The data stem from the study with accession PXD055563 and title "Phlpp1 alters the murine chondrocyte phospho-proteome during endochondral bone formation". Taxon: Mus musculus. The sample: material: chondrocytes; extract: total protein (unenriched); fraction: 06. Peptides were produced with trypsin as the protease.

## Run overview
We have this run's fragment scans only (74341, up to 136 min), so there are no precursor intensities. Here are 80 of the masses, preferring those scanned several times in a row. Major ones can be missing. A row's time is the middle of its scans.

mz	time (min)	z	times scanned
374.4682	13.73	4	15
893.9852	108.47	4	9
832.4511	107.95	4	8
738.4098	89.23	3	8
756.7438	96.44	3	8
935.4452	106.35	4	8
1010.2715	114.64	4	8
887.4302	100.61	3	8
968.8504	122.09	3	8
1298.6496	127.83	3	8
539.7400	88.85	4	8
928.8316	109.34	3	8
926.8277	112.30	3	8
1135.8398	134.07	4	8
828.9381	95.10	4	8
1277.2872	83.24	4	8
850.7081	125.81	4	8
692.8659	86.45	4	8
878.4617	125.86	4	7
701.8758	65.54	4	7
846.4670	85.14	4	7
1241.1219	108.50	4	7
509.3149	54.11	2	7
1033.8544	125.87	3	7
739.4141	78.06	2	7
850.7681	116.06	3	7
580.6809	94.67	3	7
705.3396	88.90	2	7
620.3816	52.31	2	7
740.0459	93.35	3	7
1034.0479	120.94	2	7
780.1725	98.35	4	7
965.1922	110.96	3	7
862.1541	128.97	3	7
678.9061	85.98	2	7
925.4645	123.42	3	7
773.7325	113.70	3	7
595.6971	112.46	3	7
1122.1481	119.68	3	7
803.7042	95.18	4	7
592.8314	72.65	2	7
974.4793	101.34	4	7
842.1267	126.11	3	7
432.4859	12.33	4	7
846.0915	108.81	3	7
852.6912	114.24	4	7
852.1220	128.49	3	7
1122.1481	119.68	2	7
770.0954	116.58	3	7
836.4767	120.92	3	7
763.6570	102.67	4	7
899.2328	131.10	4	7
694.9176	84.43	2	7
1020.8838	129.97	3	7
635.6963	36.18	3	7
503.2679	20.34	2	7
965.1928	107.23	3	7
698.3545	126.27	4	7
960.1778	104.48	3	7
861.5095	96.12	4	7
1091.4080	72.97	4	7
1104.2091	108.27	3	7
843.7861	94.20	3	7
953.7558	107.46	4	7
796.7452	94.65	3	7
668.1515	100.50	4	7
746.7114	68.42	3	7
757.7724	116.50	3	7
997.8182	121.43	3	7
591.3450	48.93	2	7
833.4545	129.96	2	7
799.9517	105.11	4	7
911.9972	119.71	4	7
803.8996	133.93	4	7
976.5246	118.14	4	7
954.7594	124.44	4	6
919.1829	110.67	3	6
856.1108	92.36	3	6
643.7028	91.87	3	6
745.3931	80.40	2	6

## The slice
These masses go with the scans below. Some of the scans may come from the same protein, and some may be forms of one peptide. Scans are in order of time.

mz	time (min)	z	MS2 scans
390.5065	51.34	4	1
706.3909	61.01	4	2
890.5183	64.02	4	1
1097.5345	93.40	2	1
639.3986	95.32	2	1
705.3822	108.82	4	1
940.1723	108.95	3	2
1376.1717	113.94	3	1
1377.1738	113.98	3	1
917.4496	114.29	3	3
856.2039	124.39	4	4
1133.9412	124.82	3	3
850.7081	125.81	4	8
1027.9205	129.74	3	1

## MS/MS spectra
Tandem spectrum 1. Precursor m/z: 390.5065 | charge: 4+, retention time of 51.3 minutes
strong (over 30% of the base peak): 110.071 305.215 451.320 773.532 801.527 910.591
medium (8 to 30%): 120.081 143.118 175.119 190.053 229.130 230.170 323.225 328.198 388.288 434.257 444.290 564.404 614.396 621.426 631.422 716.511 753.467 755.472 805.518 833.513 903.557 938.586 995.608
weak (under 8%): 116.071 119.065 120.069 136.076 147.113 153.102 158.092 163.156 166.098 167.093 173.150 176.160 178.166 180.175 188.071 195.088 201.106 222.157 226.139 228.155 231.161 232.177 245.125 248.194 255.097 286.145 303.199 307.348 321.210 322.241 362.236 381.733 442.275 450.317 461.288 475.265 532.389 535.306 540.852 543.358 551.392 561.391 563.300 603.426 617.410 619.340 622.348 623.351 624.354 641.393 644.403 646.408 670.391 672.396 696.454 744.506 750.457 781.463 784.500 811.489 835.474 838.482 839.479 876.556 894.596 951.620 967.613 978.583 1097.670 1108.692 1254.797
Ranking: {"(+304.21)-RVALGHGLK(+304.21)": 0.99}
Source protein: FACT complex subunit SSRP1 (Ssrp1, Q08943)
Assignments: 110.071 -> imm H, 231.161 -> b1^2+, 305.215 -> whole tag, 451.320 -> y1, 461.288 -> b6-NH3^2+, 532.389 -> a2, 543.358 -> b2-NH3, 564.404 -> y2, 603.426 -> a3, 614.396 -> b3-NH3, 621.426 -> y3, 631.422 -> b3, 716.511 -> a4, 744.506 -> b4, 773.532 -> a5, 784.500 -> b5-NH3, 801.527 -> b5, 910.591 -> a6, 938.586 -> b6, 967.613 -> a7, 978.583 -> b7-NH3, 995.608 -> b7, 1108.692 -> b8

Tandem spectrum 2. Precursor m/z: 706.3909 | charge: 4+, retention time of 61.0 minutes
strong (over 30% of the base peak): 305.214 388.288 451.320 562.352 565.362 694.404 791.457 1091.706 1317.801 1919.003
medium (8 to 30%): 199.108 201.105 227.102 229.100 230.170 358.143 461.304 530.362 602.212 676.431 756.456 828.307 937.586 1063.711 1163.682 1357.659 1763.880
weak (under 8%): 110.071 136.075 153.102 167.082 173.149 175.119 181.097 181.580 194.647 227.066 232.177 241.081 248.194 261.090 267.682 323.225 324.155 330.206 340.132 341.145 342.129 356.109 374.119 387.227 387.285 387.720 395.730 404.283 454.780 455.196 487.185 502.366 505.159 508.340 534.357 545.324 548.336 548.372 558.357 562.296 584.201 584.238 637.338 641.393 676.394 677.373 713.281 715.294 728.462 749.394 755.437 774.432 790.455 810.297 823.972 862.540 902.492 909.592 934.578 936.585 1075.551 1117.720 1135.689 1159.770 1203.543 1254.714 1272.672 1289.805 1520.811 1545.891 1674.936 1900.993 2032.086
Ranking: {"K(+304.21)EPK(+304.21)PEPMEEDLPENK(+304.21)": 0.85, "(+304.21)-KEPK(+304.21)PEPMEEDLPENK(+304.21)": 0.15}
Same sequence; the site is what is uncertain.
Source protein: Stress-induced-phosphoprotein 1 (Stip1, Q60864)
Assignments (best match): 199.108 -> internal EP-CO, 201.105 -> internal PM-CO, 227.102 -> internal EP, 229.100 -> internal PM, 261.090 -> internal ME, 305.214 -> whole tag, 324.155 -> internal PEP, 330.206 -> b3^2+, 340.132 -> internal EPM-H2O, 341.145 -> internal PEN, 356.109 -> internal EED-H2O, 358.143 -> internal EPM, 374.119 -> internal EED, 387.227 -> y4-H2O^2+, 387.720 -> y4-NH3^2+, 451.320 -> y1, 455.196 -> internal PEPM, 487.185 -> internal EPME, 502.366 -> internal PK(+304.21)-CO, 505.159 -> internal MEED, 530.362 -> internal PK(+304.21), 534.357 -> a2, 545.324 -> b2-NH3, 548.336 -> y2-NH3, 562.352 -> b2, 565.362 -> y2, 584.238 -> internal PEPME, 602.212 -> internal PMEED, 641.393 -> b3-H2O, 676.394 -> y3-H2O, 677.373 -> y3-NH3, 694.404 -> y3, 713.281 -> internal PEPMEE, 715.294 -> internal PMEEDL, 756.456 -> internal EPK(+304.21)P, 774.432 -> y4-NH3, 791.457 -> y4, 902.492 -> b10^2+, 1063.711 -> a4, 1091.706 -> b4, 1289.805 -> a6, 1317.801 -> b6, 1545.891 -> b8, 1674.936 -> b9, 1900.993 -> b11-H2O, 1919.003 -> b11, 2032.086 -> b12

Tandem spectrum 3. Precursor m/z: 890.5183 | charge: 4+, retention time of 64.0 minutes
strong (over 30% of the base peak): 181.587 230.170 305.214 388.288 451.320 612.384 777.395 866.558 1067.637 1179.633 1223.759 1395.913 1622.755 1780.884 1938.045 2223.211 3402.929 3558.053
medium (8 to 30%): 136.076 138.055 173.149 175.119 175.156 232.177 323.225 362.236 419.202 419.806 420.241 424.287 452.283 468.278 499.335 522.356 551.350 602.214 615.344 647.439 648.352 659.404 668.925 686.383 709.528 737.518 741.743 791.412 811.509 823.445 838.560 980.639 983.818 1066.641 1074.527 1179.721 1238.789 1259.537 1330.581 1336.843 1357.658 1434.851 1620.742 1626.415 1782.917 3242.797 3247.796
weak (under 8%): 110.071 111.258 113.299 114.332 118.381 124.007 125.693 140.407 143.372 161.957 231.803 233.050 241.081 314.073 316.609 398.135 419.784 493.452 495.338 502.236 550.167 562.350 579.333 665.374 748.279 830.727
Ranking: {"(+304.21)-K(+304.21)EPK(+304.21)PEPMEEDLPENK(+304.21)K(+304.21)": 0.99}
Source protein: Stress-induced-phosphoprotein 1 (Stip1, Q60864)
Assignments: 305.214 -> whole tag, 451.320 -> y1, 499.335 -> y3^2+, 602.214 -> internal PMEED, 612.384 -> y5^2+, 659.404 -> internal EPK(+304.21), 668.925 -> y6^2+, 709.528 -> a1, 737.518 -> b1, 741.743 -> b11^3+, 811.509 -> b6^2+, 838.560 -> a2, 866.558 -> b2, 980.639 -> y3-NH3, 1223.759 -> y5, 1336.843 -> y6, 1395.913 -> b4, 1434.851 -> y7-NH3, 1938.045 -> y11, 2223.211 -> b11

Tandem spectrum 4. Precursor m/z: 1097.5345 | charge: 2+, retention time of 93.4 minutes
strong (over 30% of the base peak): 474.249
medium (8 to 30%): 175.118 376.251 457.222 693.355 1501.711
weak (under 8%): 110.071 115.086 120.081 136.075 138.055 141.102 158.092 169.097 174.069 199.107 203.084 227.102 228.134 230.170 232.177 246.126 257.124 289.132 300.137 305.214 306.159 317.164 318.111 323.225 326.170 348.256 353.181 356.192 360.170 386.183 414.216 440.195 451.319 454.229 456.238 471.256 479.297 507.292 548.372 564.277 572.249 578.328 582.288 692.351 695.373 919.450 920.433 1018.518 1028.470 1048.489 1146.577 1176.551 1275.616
Ranking: {"(+304.21)-AMADPEVQQIMSDPAMR": 0.99}
Source protein: Stress-induced-phosphoprotein 1 (Stip1, Q60864)
Assignments: 141.102 -> internal PA-CO, 158.092 -> y1-NH3, 169.097 -> internal PA, 175.118 -> y1, 199.107 -> internal PE-CO, 203.084 -> internal MA, 227.102 -> internal PE, 228.134 -> internal VQ, 257.124 -> internal QQ, 289.132 -> y2-NH3, 300.137 -> internal PAM, 305.214 -> whole tag, 306.159 -> y2, 318.111 -> internal MAD, 326.170 -> internal PEV, 348.256 -> a1, 356.192 -> internal VQQ, 360.170 -> y3-NH3, 376.251 -> b1, 454.229 -> internal PEVQ, 456.238 -> y4-H2O, 457.222 -> y4-NH3, 474.249 -> y4, 479.297 -> a2, 507.292 -> b2, 572.249 -> y5-NH3, 578.328 -> b3, 582.288 -> internal PEVQQ, 693.355 -> b4, 695.373 -> internal PEVQQI, 919.450 -> b6, 920.433 -> y8, 1018.518 -> b7, 1048.489 -> y9, 1146.577 -> b8, 1176.551 -> y10, 1275.616 -> y11, 1501.711 -> y13

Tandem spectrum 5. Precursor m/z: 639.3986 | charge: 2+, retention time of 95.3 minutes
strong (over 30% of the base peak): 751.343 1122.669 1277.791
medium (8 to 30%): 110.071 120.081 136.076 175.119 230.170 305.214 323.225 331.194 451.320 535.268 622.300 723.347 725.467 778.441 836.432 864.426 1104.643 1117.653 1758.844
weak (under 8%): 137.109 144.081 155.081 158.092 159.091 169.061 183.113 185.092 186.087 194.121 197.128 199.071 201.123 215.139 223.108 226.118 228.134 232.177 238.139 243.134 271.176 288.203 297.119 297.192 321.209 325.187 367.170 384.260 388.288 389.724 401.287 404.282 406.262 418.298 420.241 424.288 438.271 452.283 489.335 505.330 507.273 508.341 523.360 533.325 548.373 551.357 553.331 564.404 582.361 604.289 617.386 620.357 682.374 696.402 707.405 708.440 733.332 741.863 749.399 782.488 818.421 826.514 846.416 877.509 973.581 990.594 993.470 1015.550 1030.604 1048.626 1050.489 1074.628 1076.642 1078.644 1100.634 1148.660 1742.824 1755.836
Ranking: {"(+304.21)-FTPGAVLLR": 0.90}
Source protein: Zinc finger CCCH domain-containing protein 13 (Zc3h13, E9Q784)
Assignments: 120.081 -> imm F, 158.092 -> y1-NH3, 175.119 -> y1, 271.176 -> y2-NH3, 288.203 -> y2, 305.214 -> whole tag, 384.260 -> y3-NH3, 401.287 -> y3, 424.288 -> a1, 452.283 -> b1, 553.331 -> b2, 707.405 -> b4, 708.440 -> y7-NH3, 725.467 -> y7, 778.441 -> b5, 826.514 -> y8, 877.509 -> b6, 990.594 -> b7, 1277.791 -> precursor

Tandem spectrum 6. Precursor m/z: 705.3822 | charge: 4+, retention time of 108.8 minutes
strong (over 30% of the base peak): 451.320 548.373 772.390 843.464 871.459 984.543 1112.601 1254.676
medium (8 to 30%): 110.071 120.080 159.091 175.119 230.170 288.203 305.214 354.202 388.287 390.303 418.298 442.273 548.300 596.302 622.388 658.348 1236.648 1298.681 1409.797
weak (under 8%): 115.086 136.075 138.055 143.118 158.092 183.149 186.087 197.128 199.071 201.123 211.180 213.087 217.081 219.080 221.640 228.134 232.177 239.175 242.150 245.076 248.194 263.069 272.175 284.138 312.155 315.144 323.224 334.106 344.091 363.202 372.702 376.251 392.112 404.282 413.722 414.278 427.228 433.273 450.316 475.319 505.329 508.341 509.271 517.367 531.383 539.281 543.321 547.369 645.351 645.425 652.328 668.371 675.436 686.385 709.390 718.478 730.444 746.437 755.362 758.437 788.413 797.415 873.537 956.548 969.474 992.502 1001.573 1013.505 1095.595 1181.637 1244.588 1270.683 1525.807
Ranking: {"(+304.21)-HTDNVIQWLNAM(+15.99)DEIGLPK(+304.21)": 0.99}
Source protein: Ras GTPase-activating-like protein IQGAP1 (Iqgap1, Q9JKF1)
Assignments: 110.071 -> imm H, 158.092 -> internal NA-CO, 159.091 -> imm W, 186.087 -> internal NA, 199.071 -> internal TD-H2O, 217.081 -> internal TD, 219.080 -> internal AM(+15.99), 221.640 -> b1^2+, 228.134 -> internal LN, 242.150 -> internal IQ, 245.076 -> internal DE, 263.069 -> internal M(+15.99)D, 305.214 -> whole tag, 315.144 -> internal QW, 334.106 -> internal AM(+15.99)D, 392.112 -> internal M(+15.99)DE, 414.278 -> a1, 427.228 -> b5-H2O^2+, 442.273 -> b1, 451.320 -> y1, 543.321 -> b2, 548.373 -> y2, 658.348 -> b3, 718.478 -> y4, 755.362 -> b4-NH3, 772.390 -> b4, 843.464 -> a5, 871.459 -> b5, 956.548 -> a6, 984.543 -> b6, 1112.601 -> b7, 1270.683 -> a8, 1298.681 -> b8, 1525.807 -> b10

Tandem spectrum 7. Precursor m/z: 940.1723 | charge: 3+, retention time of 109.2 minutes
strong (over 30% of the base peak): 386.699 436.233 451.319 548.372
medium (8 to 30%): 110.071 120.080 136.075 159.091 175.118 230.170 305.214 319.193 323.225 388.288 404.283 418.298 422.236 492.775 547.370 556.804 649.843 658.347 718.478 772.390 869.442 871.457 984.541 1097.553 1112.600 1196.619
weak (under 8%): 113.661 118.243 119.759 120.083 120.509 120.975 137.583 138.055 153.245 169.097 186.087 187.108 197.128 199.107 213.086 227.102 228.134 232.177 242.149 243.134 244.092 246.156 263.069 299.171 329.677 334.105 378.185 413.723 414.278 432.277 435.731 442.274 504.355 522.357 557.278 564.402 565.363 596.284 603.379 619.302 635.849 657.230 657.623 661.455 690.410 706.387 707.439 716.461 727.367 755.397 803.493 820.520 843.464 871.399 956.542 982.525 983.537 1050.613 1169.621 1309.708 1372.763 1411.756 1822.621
The same neutral mass as scan 6, in a different charge state and at about the same time. Recurring here: that scan's b3, b4, b5, b6, b7, y1, y2 and y4.
Ranking: {"(+304.21)-HTDNVIQWLNAM(+15.99)DEIGLPK(+304.21)": 0.99}
Source protein: Ras GTPase-activating-like protein IQGAP1 (Iqgap1, Q9JKF1)
Assignments: 110.071 -> imm H, 159.091 -> imm W, 186.087 -> internal NA, 228.134 -> internal LN, 242.149 -> internal IQ, 243.134 -> internal EI, 263.069 -> internal M(+15.99)D, 299.171 -> internal LNA, 305.214 -> whole tag, 329.677 -> b3^2+, 334.105 -> internal AM(+15.99)D, 378.185 -> b4-NH3^2+, 386.699 -> b4^2+, 414.278 -> a1, 436.233 -> b5^2+, 442.274 -> b1, 451.319 -> y1, 492.775 -> b6^2+, 548.372 -> y2, 556.804 -> b7^2+, 649.843 -> b8^2+, 658.347 -> b3, 661.455 -> y3, 706.387 -> b9^2+, 718.478 -> y4, 772.390 -> b4, 843.464 -> a5, 871.457 -> b5, 956.542 -> a6, 984.541 -> b6, 1112.600 -> b7, 1411.756 -> b9

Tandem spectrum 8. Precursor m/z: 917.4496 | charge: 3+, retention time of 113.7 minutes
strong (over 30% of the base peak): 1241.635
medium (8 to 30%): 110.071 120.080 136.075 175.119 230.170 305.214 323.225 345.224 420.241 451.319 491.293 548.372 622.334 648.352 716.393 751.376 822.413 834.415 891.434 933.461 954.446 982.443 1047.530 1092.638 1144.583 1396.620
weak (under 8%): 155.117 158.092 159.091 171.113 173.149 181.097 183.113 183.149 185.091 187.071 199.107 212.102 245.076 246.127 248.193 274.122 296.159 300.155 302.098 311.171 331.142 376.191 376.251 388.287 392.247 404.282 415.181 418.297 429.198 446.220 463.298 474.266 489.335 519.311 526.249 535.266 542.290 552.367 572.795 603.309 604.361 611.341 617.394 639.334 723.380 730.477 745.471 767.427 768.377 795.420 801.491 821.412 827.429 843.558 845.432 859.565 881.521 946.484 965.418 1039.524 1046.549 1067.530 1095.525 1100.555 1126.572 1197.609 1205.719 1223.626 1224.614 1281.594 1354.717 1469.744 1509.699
Ranking: {"(+304.21)-WMEAC(+57.02)LGEDLPPTTELEEGLR": 0.99}
Source protein: Ras GTPase-activating-like protein IQGAP1 (Iqgap1, Q9JKF1)
Assignments: 158.092 -> y1-NH3, 159.091 -> imm W, 171.113 -> internal LG, 175.119 -> y1, 181.097 -> internal PT-H2O, 187.071 -> internal GE, 199.107 -> internal PT, 245.076 -> internal ED, 246.127 -> internal C(+57.02)L-CO, 274.122 -> internal C(+57.02)L, 296.159 -> internal PPT, 300.155 -> internal LGE, 302.098 -> internal GED, 305.214 -> whole tag, 331.142 -> internal C(+57.02)LG, 345.224 -> y3, 415.181 -> internal LGED, 429.198 -> internal PTTE, 463.298 -> a1, 474.266 -> y4, 491.293 -> b1, 526.249 -> internal PPTTE, 572.795 -> y10^2+, 603.309 -> y5, 622.334 -> b2, 639.334 -> internal PPTTEL, 716.393 -> y6, 723.380 -> a3, 751.376 -> b3, 822.413 -> b4, 827.429 -> y7-H2O, 845.432 -> y7, 946.484 -> y8, 954.446 -> a5, 982.443 -> b5, 1047.530 -> y9, 1067.530 -> a6, 1095.525 -> b6, 1126.572 -> y10-H2O, 1144.583 -> y10, 1223.626 -> y11-H2O, 1224.614 -> y11-NH3, 1241.635 -> y11, 1281.594 -> b8, 1354.717 -> y12, 1396.620 -> b9, 1469.744 -> y13, 1509.699 -> b10

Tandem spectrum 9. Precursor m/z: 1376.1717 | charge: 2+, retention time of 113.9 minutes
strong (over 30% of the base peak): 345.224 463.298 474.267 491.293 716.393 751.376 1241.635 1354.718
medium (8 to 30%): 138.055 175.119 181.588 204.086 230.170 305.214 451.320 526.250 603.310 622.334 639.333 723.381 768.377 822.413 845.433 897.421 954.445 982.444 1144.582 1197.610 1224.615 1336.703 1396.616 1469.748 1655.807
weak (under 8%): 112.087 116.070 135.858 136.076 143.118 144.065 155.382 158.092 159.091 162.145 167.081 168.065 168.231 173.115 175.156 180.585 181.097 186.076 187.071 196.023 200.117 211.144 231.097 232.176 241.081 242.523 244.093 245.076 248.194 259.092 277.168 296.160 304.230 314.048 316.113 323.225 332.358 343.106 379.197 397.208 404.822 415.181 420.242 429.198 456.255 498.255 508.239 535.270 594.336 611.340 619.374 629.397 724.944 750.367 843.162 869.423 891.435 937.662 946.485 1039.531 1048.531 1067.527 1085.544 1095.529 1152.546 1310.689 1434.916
Ranking: {"(+304.21)-WMEAC(+57.02)LGEDLPPTTELEEGLR selected as M+1": 0.99}
Source protein: Ras GTPase-activating-like protein IQGAP1 (Iqgap1, Q9JKF1)
Assignments: 112.087 -> imm R-NH3, 158.092 -> y1-NH3, 159.091 -> imm W, 175.119 -> y1, 187.071 -> internal GE, 211.144 -> internal LP, 231.097 -> internal TE, 241.081 -> internal EE-H2O, 245.076 -> internal ED, 259.092 -> internal EE, 296.160 -> internal PPT, 305.214 -> whole tag, 316.113 -> internal EEG, 345.224 -> y3, 397.208 -> internal PPTT, 415.181 -> internal LGED, 429.198 -> internal PTTE, 456.255 -> y4-H2O, 463.298 -> a1, 474.267 -> y4, 491.293 -> b1, 526.250 -> internal PPTTE, 594.336 -> a2, 603.310 -> y5, 622.334 -> b2, 639.333 -> internal PPTTEL, 716.393 -> y6, 723.381 -> a3, 751.376 -> b3, 822.413 -> b4, 845.433 -> y7, 946.485 -> y8, 954.445 -> a5, 982.444 -> b5, 1067.527 -> a6, 1095.529 -> b6, 1144.582 -> y10, 1152.546 -> b7, 1224.615 -> y11-NH3, 1241.635 -> y11, 1336.703 -> y12-H2O, 1354.718 -> y12, 1396.616 -> b9, 1469.748 -> y13, 1655.807 -> y15

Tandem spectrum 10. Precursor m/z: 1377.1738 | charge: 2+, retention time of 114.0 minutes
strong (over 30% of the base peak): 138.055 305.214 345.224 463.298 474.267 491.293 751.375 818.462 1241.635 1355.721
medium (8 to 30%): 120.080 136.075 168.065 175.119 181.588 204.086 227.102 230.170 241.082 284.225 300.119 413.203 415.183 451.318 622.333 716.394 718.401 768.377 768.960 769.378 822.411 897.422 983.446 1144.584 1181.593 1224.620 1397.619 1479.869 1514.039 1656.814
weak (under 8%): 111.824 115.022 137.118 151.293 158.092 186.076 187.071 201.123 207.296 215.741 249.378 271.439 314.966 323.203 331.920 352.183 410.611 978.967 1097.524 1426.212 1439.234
Ranking: {"(+304.21)-WMEAC(+57.02)LGEDLPPTTELEEGLR selected as M+3": 0.99}
Source protein: Ras GTPase-activating-like protein IQGAP1 (Iqgap1, Q9JKF1)
Assignments: 158.092 -> y1-NH3, 175.119 -> y1, 187.071 -> internal GE, 305.214 -> whole tag, 345.224 -> y3, 415.183 -> internal LGED, 463.298 -> a1, 474.267 -> y4, 491.293 -> b1, 622.333 -> b2, 716.394 -> y6, 751.375 -> b3, 822.411 -> b4, 1144.584 -> y10, 1224.620 -> y11-NH3, 1241.635 -> y11

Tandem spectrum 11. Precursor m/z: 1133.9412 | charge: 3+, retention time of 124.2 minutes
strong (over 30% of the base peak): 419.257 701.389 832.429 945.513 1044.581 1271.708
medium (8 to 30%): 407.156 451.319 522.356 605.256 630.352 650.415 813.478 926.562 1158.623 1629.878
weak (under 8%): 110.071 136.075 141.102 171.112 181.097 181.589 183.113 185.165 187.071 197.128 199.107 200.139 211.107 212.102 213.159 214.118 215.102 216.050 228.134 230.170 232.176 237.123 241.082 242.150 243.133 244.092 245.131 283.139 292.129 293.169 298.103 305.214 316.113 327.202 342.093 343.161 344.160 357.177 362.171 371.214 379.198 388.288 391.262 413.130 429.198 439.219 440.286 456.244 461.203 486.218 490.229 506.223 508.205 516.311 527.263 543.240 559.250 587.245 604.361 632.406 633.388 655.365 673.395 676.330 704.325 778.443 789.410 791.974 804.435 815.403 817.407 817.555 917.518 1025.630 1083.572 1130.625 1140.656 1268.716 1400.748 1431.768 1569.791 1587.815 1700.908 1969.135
Ranking: {"(+304.21)-NPNAMLVNLEEGLAPTYQDVLYQAK(+304.21)": 0.99}
Source protein: Ras GTPase-activating-like protein IQGAP1 (Iqgap1, Q9JKF1)
Assignments: 136.075 -> imm Y, 171.112 -> internal GL, 181.097 -> internal PT-H2O, 185.165 -> internal LV-CO, 187.071 -> internal EG, 199.107 -> internal PT, 200.139 -> internal NL-CO, 212.102 -> internal PN, 213.159 -> internal LV, 214.118 -> internal VN, 215.102 -> internal DV, 228.134 -> internal NL, 242.150 -> internal GLA, 243.133 -> internal LE, 244.092 -> internal QD, 245.131 -> internal ML, 283.139 -> internal PNA, 292.129 -> internal YQ, 298.103 -> internal EEG-H2O, 305.214 -> whole tag, 316.113 -> internal EEG, 327.202 -> internal LVN, 343.161 -> internal QDV, 344.160 -> internal PTY-H2O, 357.177 -> internal NLE, 362.171 -> internal PTY, 391.262 -> a1, 407.156 -> internal YQD, 419.257 -> b1, 429.198 -> internal LEEG, 440.286 -> internal LVNL, 451.319 -> y1, 456.244 -> internal VNLE, 486.218 -> internal NLEE, 490.229 -> internal PTYQ, 506.223 -> internal YQDV, 508.205 -> internal TYQD, 516.311 -> b2, 522.356 -> y2, 527.263 -> internal PNAML, 605.256 -> internal PTYQD, 630.352 -> b3, 632.406 -> y3-H2O, 633.388 -> y3-NH3, 650.415 -> y3, 673.395 -> a4, 701.389 -> b4, 704.325 -> internal PTYQDV, 804.435 -> a5, 813.478 -> y4, 815.403 -> b5-NH3, 832.429 -> b5, 917.518 -> a6, 926.562 -> y5, 945.513 -> b6, 1025.630 -> y6, 1044.581 -> b7, 1130.625 -> a8, 1140.656 -> y7, 1158.623 -> b8, 1268.716 -> y8, 1271.708 -> b9, 1400.748 -> b10, 1431.768 -> y9, 1569.791 -> b12-NH3, 1629.878 -> y11, 1700.908 -> y12

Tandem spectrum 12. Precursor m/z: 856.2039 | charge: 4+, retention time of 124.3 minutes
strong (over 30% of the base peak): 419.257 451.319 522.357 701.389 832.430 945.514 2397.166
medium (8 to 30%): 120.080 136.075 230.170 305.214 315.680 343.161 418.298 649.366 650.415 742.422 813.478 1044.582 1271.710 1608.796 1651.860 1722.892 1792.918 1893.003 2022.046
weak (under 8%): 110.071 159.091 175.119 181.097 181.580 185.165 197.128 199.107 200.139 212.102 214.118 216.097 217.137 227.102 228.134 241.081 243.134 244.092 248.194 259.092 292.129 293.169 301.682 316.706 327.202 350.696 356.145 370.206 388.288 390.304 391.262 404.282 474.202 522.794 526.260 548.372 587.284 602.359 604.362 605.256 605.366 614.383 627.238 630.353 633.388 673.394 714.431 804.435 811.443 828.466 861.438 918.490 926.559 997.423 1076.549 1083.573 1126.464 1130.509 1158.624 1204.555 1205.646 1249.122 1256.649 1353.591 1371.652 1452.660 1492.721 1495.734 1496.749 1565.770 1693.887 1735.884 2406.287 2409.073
Ranking: none found

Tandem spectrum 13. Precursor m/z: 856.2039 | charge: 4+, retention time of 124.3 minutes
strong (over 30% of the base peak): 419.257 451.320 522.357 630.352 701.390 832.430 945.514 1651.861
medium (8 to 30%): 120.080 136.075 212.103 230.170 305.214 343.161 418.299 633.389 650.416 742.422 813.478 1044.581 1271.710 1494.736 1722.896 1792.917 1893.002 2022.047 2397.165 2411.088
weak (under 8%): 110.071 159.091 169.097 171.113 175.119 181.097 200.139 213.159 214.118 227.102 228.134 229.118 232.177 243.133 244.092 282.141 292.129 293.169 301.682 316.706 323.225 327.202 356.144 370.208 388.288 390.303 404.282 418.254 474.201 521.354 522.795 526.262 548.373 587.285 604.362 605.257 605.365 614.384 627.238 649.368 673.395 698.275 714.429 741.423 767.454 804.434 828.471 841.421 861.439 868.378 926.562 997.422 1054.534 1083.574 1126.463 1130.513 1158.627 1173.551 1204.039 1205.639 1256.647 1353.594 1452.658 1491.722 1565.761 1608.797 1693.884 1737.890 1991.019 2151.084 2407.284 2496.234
Relative to scan 11, this peptide measures about 21.98 Da heavier. The peaks in common include scan 11's b7, b8, b9, y1, y2, y3, y4 and y5.
Ranking: {"(+304.21)-NPNAMLVNLEEGLAPTYQDVLYQAK(+304.21) plus a sodium ion in place of a proton (+21.982 Da), site not determined": 0.90}
Source protein: Ras GTPase-activating-like protein IQGAP1 (Iqgap1, Q9JKF1)
Assignments: 136.075 -> imm Y, 169.097 -> internal AP, 171.113 -> internal GL, 200.139 -> internal NL-CO, 212.103 -> internal PN, 213.159 -> internal LV, 214.118 -> internal VN, 228.134 -> internal NL, 243.133 -> internal LE, 244.092 -> internal QD, 292.129 -> internal YQ, 305.214 -> whole tag, 327.202 -> internal LVN, 343.161 -> internal QDV, 419.257 -> b1, 451.320 -> y1, 522.357 -> y2, 605.257 -> internal PTYQD, 630.352 -> b3, 633.389 -> y3-NH3, 650.416 -> y3, 673.395 -> a4, 701.390 -> b4, 804.434 -> a5, 813.478 -> y4, 832.430 -> b5, 926.562 -> y5, 945.514 -> b6, 1044.581 -> b7, 1158.627 -> b8, 1271.710 -> b9, 1608.797 -> b12, 1792.917 -> b14, 1991.019 -> b16, 2022.047 -> y15, 2151.084 -> y16, 2397.165 -> b19, 2496.234 -> b20

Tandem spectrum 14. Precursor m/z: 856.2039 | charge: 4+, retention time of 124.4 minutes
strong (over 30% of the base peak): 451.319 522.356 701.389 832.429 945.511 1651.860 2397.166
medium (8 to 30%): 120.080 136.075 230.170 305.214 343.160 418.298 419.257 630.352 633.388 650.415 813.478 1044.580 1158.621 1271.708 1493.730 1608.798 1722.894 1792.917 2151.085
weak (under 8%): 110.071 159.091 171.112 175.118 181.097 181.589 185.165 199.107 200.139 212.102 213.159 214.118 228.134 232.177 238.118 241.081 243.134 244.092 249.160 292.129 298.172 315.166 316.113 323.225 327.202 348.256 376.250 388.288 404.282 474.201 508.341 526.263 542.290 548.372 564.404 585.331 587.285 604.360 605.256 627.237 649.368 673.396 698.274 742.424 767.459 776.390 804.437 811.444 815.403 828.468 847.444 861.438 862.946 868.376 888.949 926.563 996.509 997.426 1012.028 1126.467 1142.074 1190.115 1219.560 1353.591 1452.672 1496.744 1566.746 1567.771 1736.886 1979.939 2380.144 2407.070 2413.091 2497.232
Same precursor as scan 13 and at about the same time. A modification may sit on another residue here, which would move the fragments between the two sites. The peaks in common include scan 13's b14, b19, y1, y2, y3, y4, y5 and y16.
Ranking: {"(+304.21)-NPNAMLVNLEEGLAPTYQDVLYQAK(+304.21) with a sodium ion in place of a proton (+21.982 Da) (unlocalised)": 0.90}
Source protein: Ras GTPase-activating-like protein IQGAP1 (Iqgap1, Q9JKF1)
Assignments: 136.075 -> imm Y, 171.112 -> internal GL, 181.097 -> internal PT-H2O, 185.165 -> internal LV-CO, 199.107 -> internal PT, 200.139 -> internal NL-CO, 212.102 -> internal PN, 213.159 -> internal LV, 214.118 -> internal VN, 228.134 -> internal NL, 244.092 -> internal QD, 292.129 -> internal YQ, 305.214 -> whole tag, 327.202 -> internal LVN, 343.160 -> internal QDV, 419.257 -> b1, 451.319 -> y1, 522.356 -> y2, 605.256 -> internal PTYQD, 630.352 -> b3, 633.388 -> y3-NH3, 650.415 -> y3, 673.396 -> a4, 701.389 -> b4, 804.437 -> a5, 813.478 -> y4, 815.403 -> b5-NH3, 832.429 -> b5, 926.563 -> y5, 945.511 -> b6, 1044.580 -> b7, 1158.621 -> b8, 1271.708 -> b9, 1608.798 -> b12, 1792.917 -> b14, 2151.085 -> y16, 2380.144 -> b19-NH3, 2397.166 -> b19

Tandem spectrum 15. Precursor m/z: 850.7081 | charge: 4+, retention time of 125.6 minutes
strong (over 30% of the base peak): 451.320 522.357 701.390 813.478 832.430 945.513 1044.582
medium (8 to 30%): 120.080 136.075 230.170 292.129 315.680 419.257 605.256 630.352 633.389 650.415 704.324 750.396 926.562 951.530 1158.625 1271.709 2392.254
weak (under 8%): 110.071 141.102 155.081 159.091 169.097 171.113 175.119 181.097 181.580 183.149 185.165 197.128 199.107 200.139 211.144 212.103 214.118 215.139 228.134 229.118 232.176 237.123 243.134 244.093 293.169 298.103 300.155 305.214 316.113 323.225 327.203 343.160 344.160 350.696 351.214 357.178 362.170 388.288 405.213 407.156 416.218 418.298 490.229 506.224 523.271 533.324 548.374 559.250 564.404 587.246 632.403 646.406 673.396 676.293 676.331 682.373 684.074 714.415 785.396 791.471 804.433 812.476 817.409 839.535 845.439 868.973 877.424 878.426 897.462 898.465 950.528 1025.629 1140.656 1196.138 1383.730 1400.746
Same neutral mass as scan 11, in a different charge state. Shared peaks include that scan's b10, y1, y2, y3, y4, y5, y6 and y7.
Ranking: {"(+304.21)-NPNAMLVNLEEGLAPTYQDVLYQAK(+304.21)": 0.99}
Source protein: Ras GTPase-activating-like protein IQGAP1 (Iqgap1, Q9JKF1)
Assignments: 136.075 -> imm Y, 141.102 -> internal AP-CO, 169.097 -> internal AP, 171.113 -> internal GL, 181.097 -> internal PT-H2O, 199.107 -> internal PT, 200.139 -> internal NL-CO, 212.103 -> internal PN, 214.118 -> internal VN, 215.139 -> internal LE-CO, 228.134 -> internal NL, 243.134 -> internal LE, 244.093 -> internal QD, 292.129 -> internal YQ, 298.103 -> internal EEG-H2O, 300.155 -> internal EGL, 305.214 -> whole tag, 316.113 -> internal EEG, 327.203 -> internal LVN, 343.160 -> internal QDV, 344.160 -> internal PTY-H2O, 357.178 -> internal NLE, 362.170 -> internal PTY, 405.213 -> internal LYQ, 407.156 -> internal YQD, 419.257 -> b1, 451.320 -> y1, 490.229 -> internal PTYQ, 506.224 -> internal YQDV, 522.357 -> y2, 605.256 -> internal PTYQD, 630.352 -> b3, 632.403 -> y3-H2O, 633.389 -> y3-NH3, 650.415 -> y3, 673.396 -> a4, 701.390 -> b4, 704.324 -> internal PTYQDV, 804.433 -> a5, 813.478 -> y4, 832.430 -> b5, 926.562 -> y5, 945.513 -> b6, 1025.629 -> y6, 1044.582 -> b7, 1140.656 -> y7, 1158.625 -> b8, 1271.709 -> b9, 1383.730 -> b10-NH3, 1400.746 -> b10

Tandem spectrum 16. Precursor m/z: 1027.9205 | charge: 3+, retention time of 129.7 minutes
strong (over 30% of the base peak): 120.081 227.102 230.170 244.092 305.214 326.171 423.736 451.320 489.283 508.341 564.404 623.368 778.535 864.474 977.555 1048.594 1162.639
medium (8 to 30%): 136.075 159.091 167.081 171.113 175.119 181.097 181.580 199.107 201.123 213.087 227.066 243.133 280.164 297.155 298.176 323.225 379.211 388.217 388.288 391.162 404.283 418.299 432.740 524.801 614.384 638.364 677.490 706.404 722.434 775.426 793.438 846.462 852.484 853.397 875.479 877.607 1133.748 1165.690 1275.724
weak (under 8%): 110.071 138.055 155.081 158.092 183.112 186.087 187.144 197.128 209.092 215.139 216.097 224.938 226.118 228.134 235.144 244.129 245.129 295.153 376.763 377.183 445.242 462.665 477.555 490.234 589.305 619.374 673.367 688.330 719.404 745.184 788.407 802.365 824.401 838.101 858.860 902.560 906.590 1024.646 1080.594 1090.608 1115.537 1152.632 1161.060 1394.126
Ranking: {"(+304.21)-VNTSSALANISLALEQGC(+57.02)AVTLLK(+304.21)": 0.99}
Source protein: Ras GTPase-activating-like protein IQGAP1 (Iqgap1, Q9JKF1)
Assignments: 305.214 -> whole tag, 404.283 -> b1, 451.320 -> y1, 564.404 -> y2, 619.374 -> b3, 677.490 -> y3, 706.404 -> b4, 775.426 -> b5-H2O, 778.535 -> y4, 793.438 -> b5, 846.462 -> b6-H2O, 864.474 -> b6, 877.607 -> y5, 977.555 -> b7, 1048.594 -> b8, 1162.639 -> b9, 1165.690 -> y8, 1275.724 -> b10

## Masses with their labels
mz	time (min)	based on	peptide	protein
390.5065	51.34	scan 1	(+304.21)-RVALGHGLK(+304.21)	Ssrp1
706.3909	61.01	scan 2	K(+304.21)EPK(+304.21)PEPMEEDLPENK(+304.21) (site uncertain)	Stip1
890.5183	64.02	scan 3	(+304.21)-K(+304.21)EPK(+304.21)PEPMEEDLPENK(+304.21)K(+304.21)	Stip1
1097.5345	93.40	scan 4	(+304.21)-AMADPEVQQIMSDPAMR	Stip1
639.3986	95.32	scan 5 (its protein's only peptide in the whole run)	(+304.21)-FTPGAVLLR	Zc3h13 (rests on one peptide)
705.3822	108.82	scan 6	(+304.21)-HTDNVIQWLNAM(+15.99)DEIGLPK(+304.21)	Iqgap1
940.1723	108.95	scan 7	(+304.21)-HTDNVIQWLNAM(+15.99)DEIGLPK(+304.21)	Iqgap1
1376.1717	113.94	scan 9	(+304.21)-WMEAC(+57.02)LGEDLPPTTELEEGLR selected as M+1	Iqgap1
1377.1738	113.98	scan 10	(+304.21)-WMEAC(+57.02)LGEDLPPTTELEEGLR selected as M+3	Iqgap1
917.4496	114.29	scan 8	(+304.21)-WMEAC(+57.02)LGEDLPPTTELEEGLR	Iqgap1
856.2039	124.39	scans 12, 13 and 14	(+304.21)-NPNAMLVNLEEGLAPTYQDVLYQAK(+304.21) with a sodium ion in place of a proton (+21.982 Da) (unlocalised)	Iqgap1
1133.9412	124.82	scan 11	(+304.21)-NPNAMLVNLEEGLAPTYQDVLYQAK(+304.21)	Iqgap1
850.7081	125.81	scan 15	(+304.21)-NPNAMLVNLEEGLAPTYQDVLYQAK(+304.21)	Iqgap1
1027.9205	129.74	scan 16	(+304.21)-VNTSSALANISLALEQGC(+57.02)AVTLLK(+304.21)	Iqgap1

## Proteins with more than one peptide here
- Scans 2, 3 and 4: 3 peptides of Stress-induced-phosphoprotein 1 (Stip1, Q60864). These scans cover residues 207-223 and 489-505 of its 543 residues.
- Scans 6, 7, 8, 9, 10, 11, 13, 14, 15 and 16: 4 peptides of Ras GTPase-activating-like protein IQGAP1 (Iqgap1, Q9JKF1). These scans cover residues 53-73, 112-130, 242-266 and 303-326 of its 1657 residues.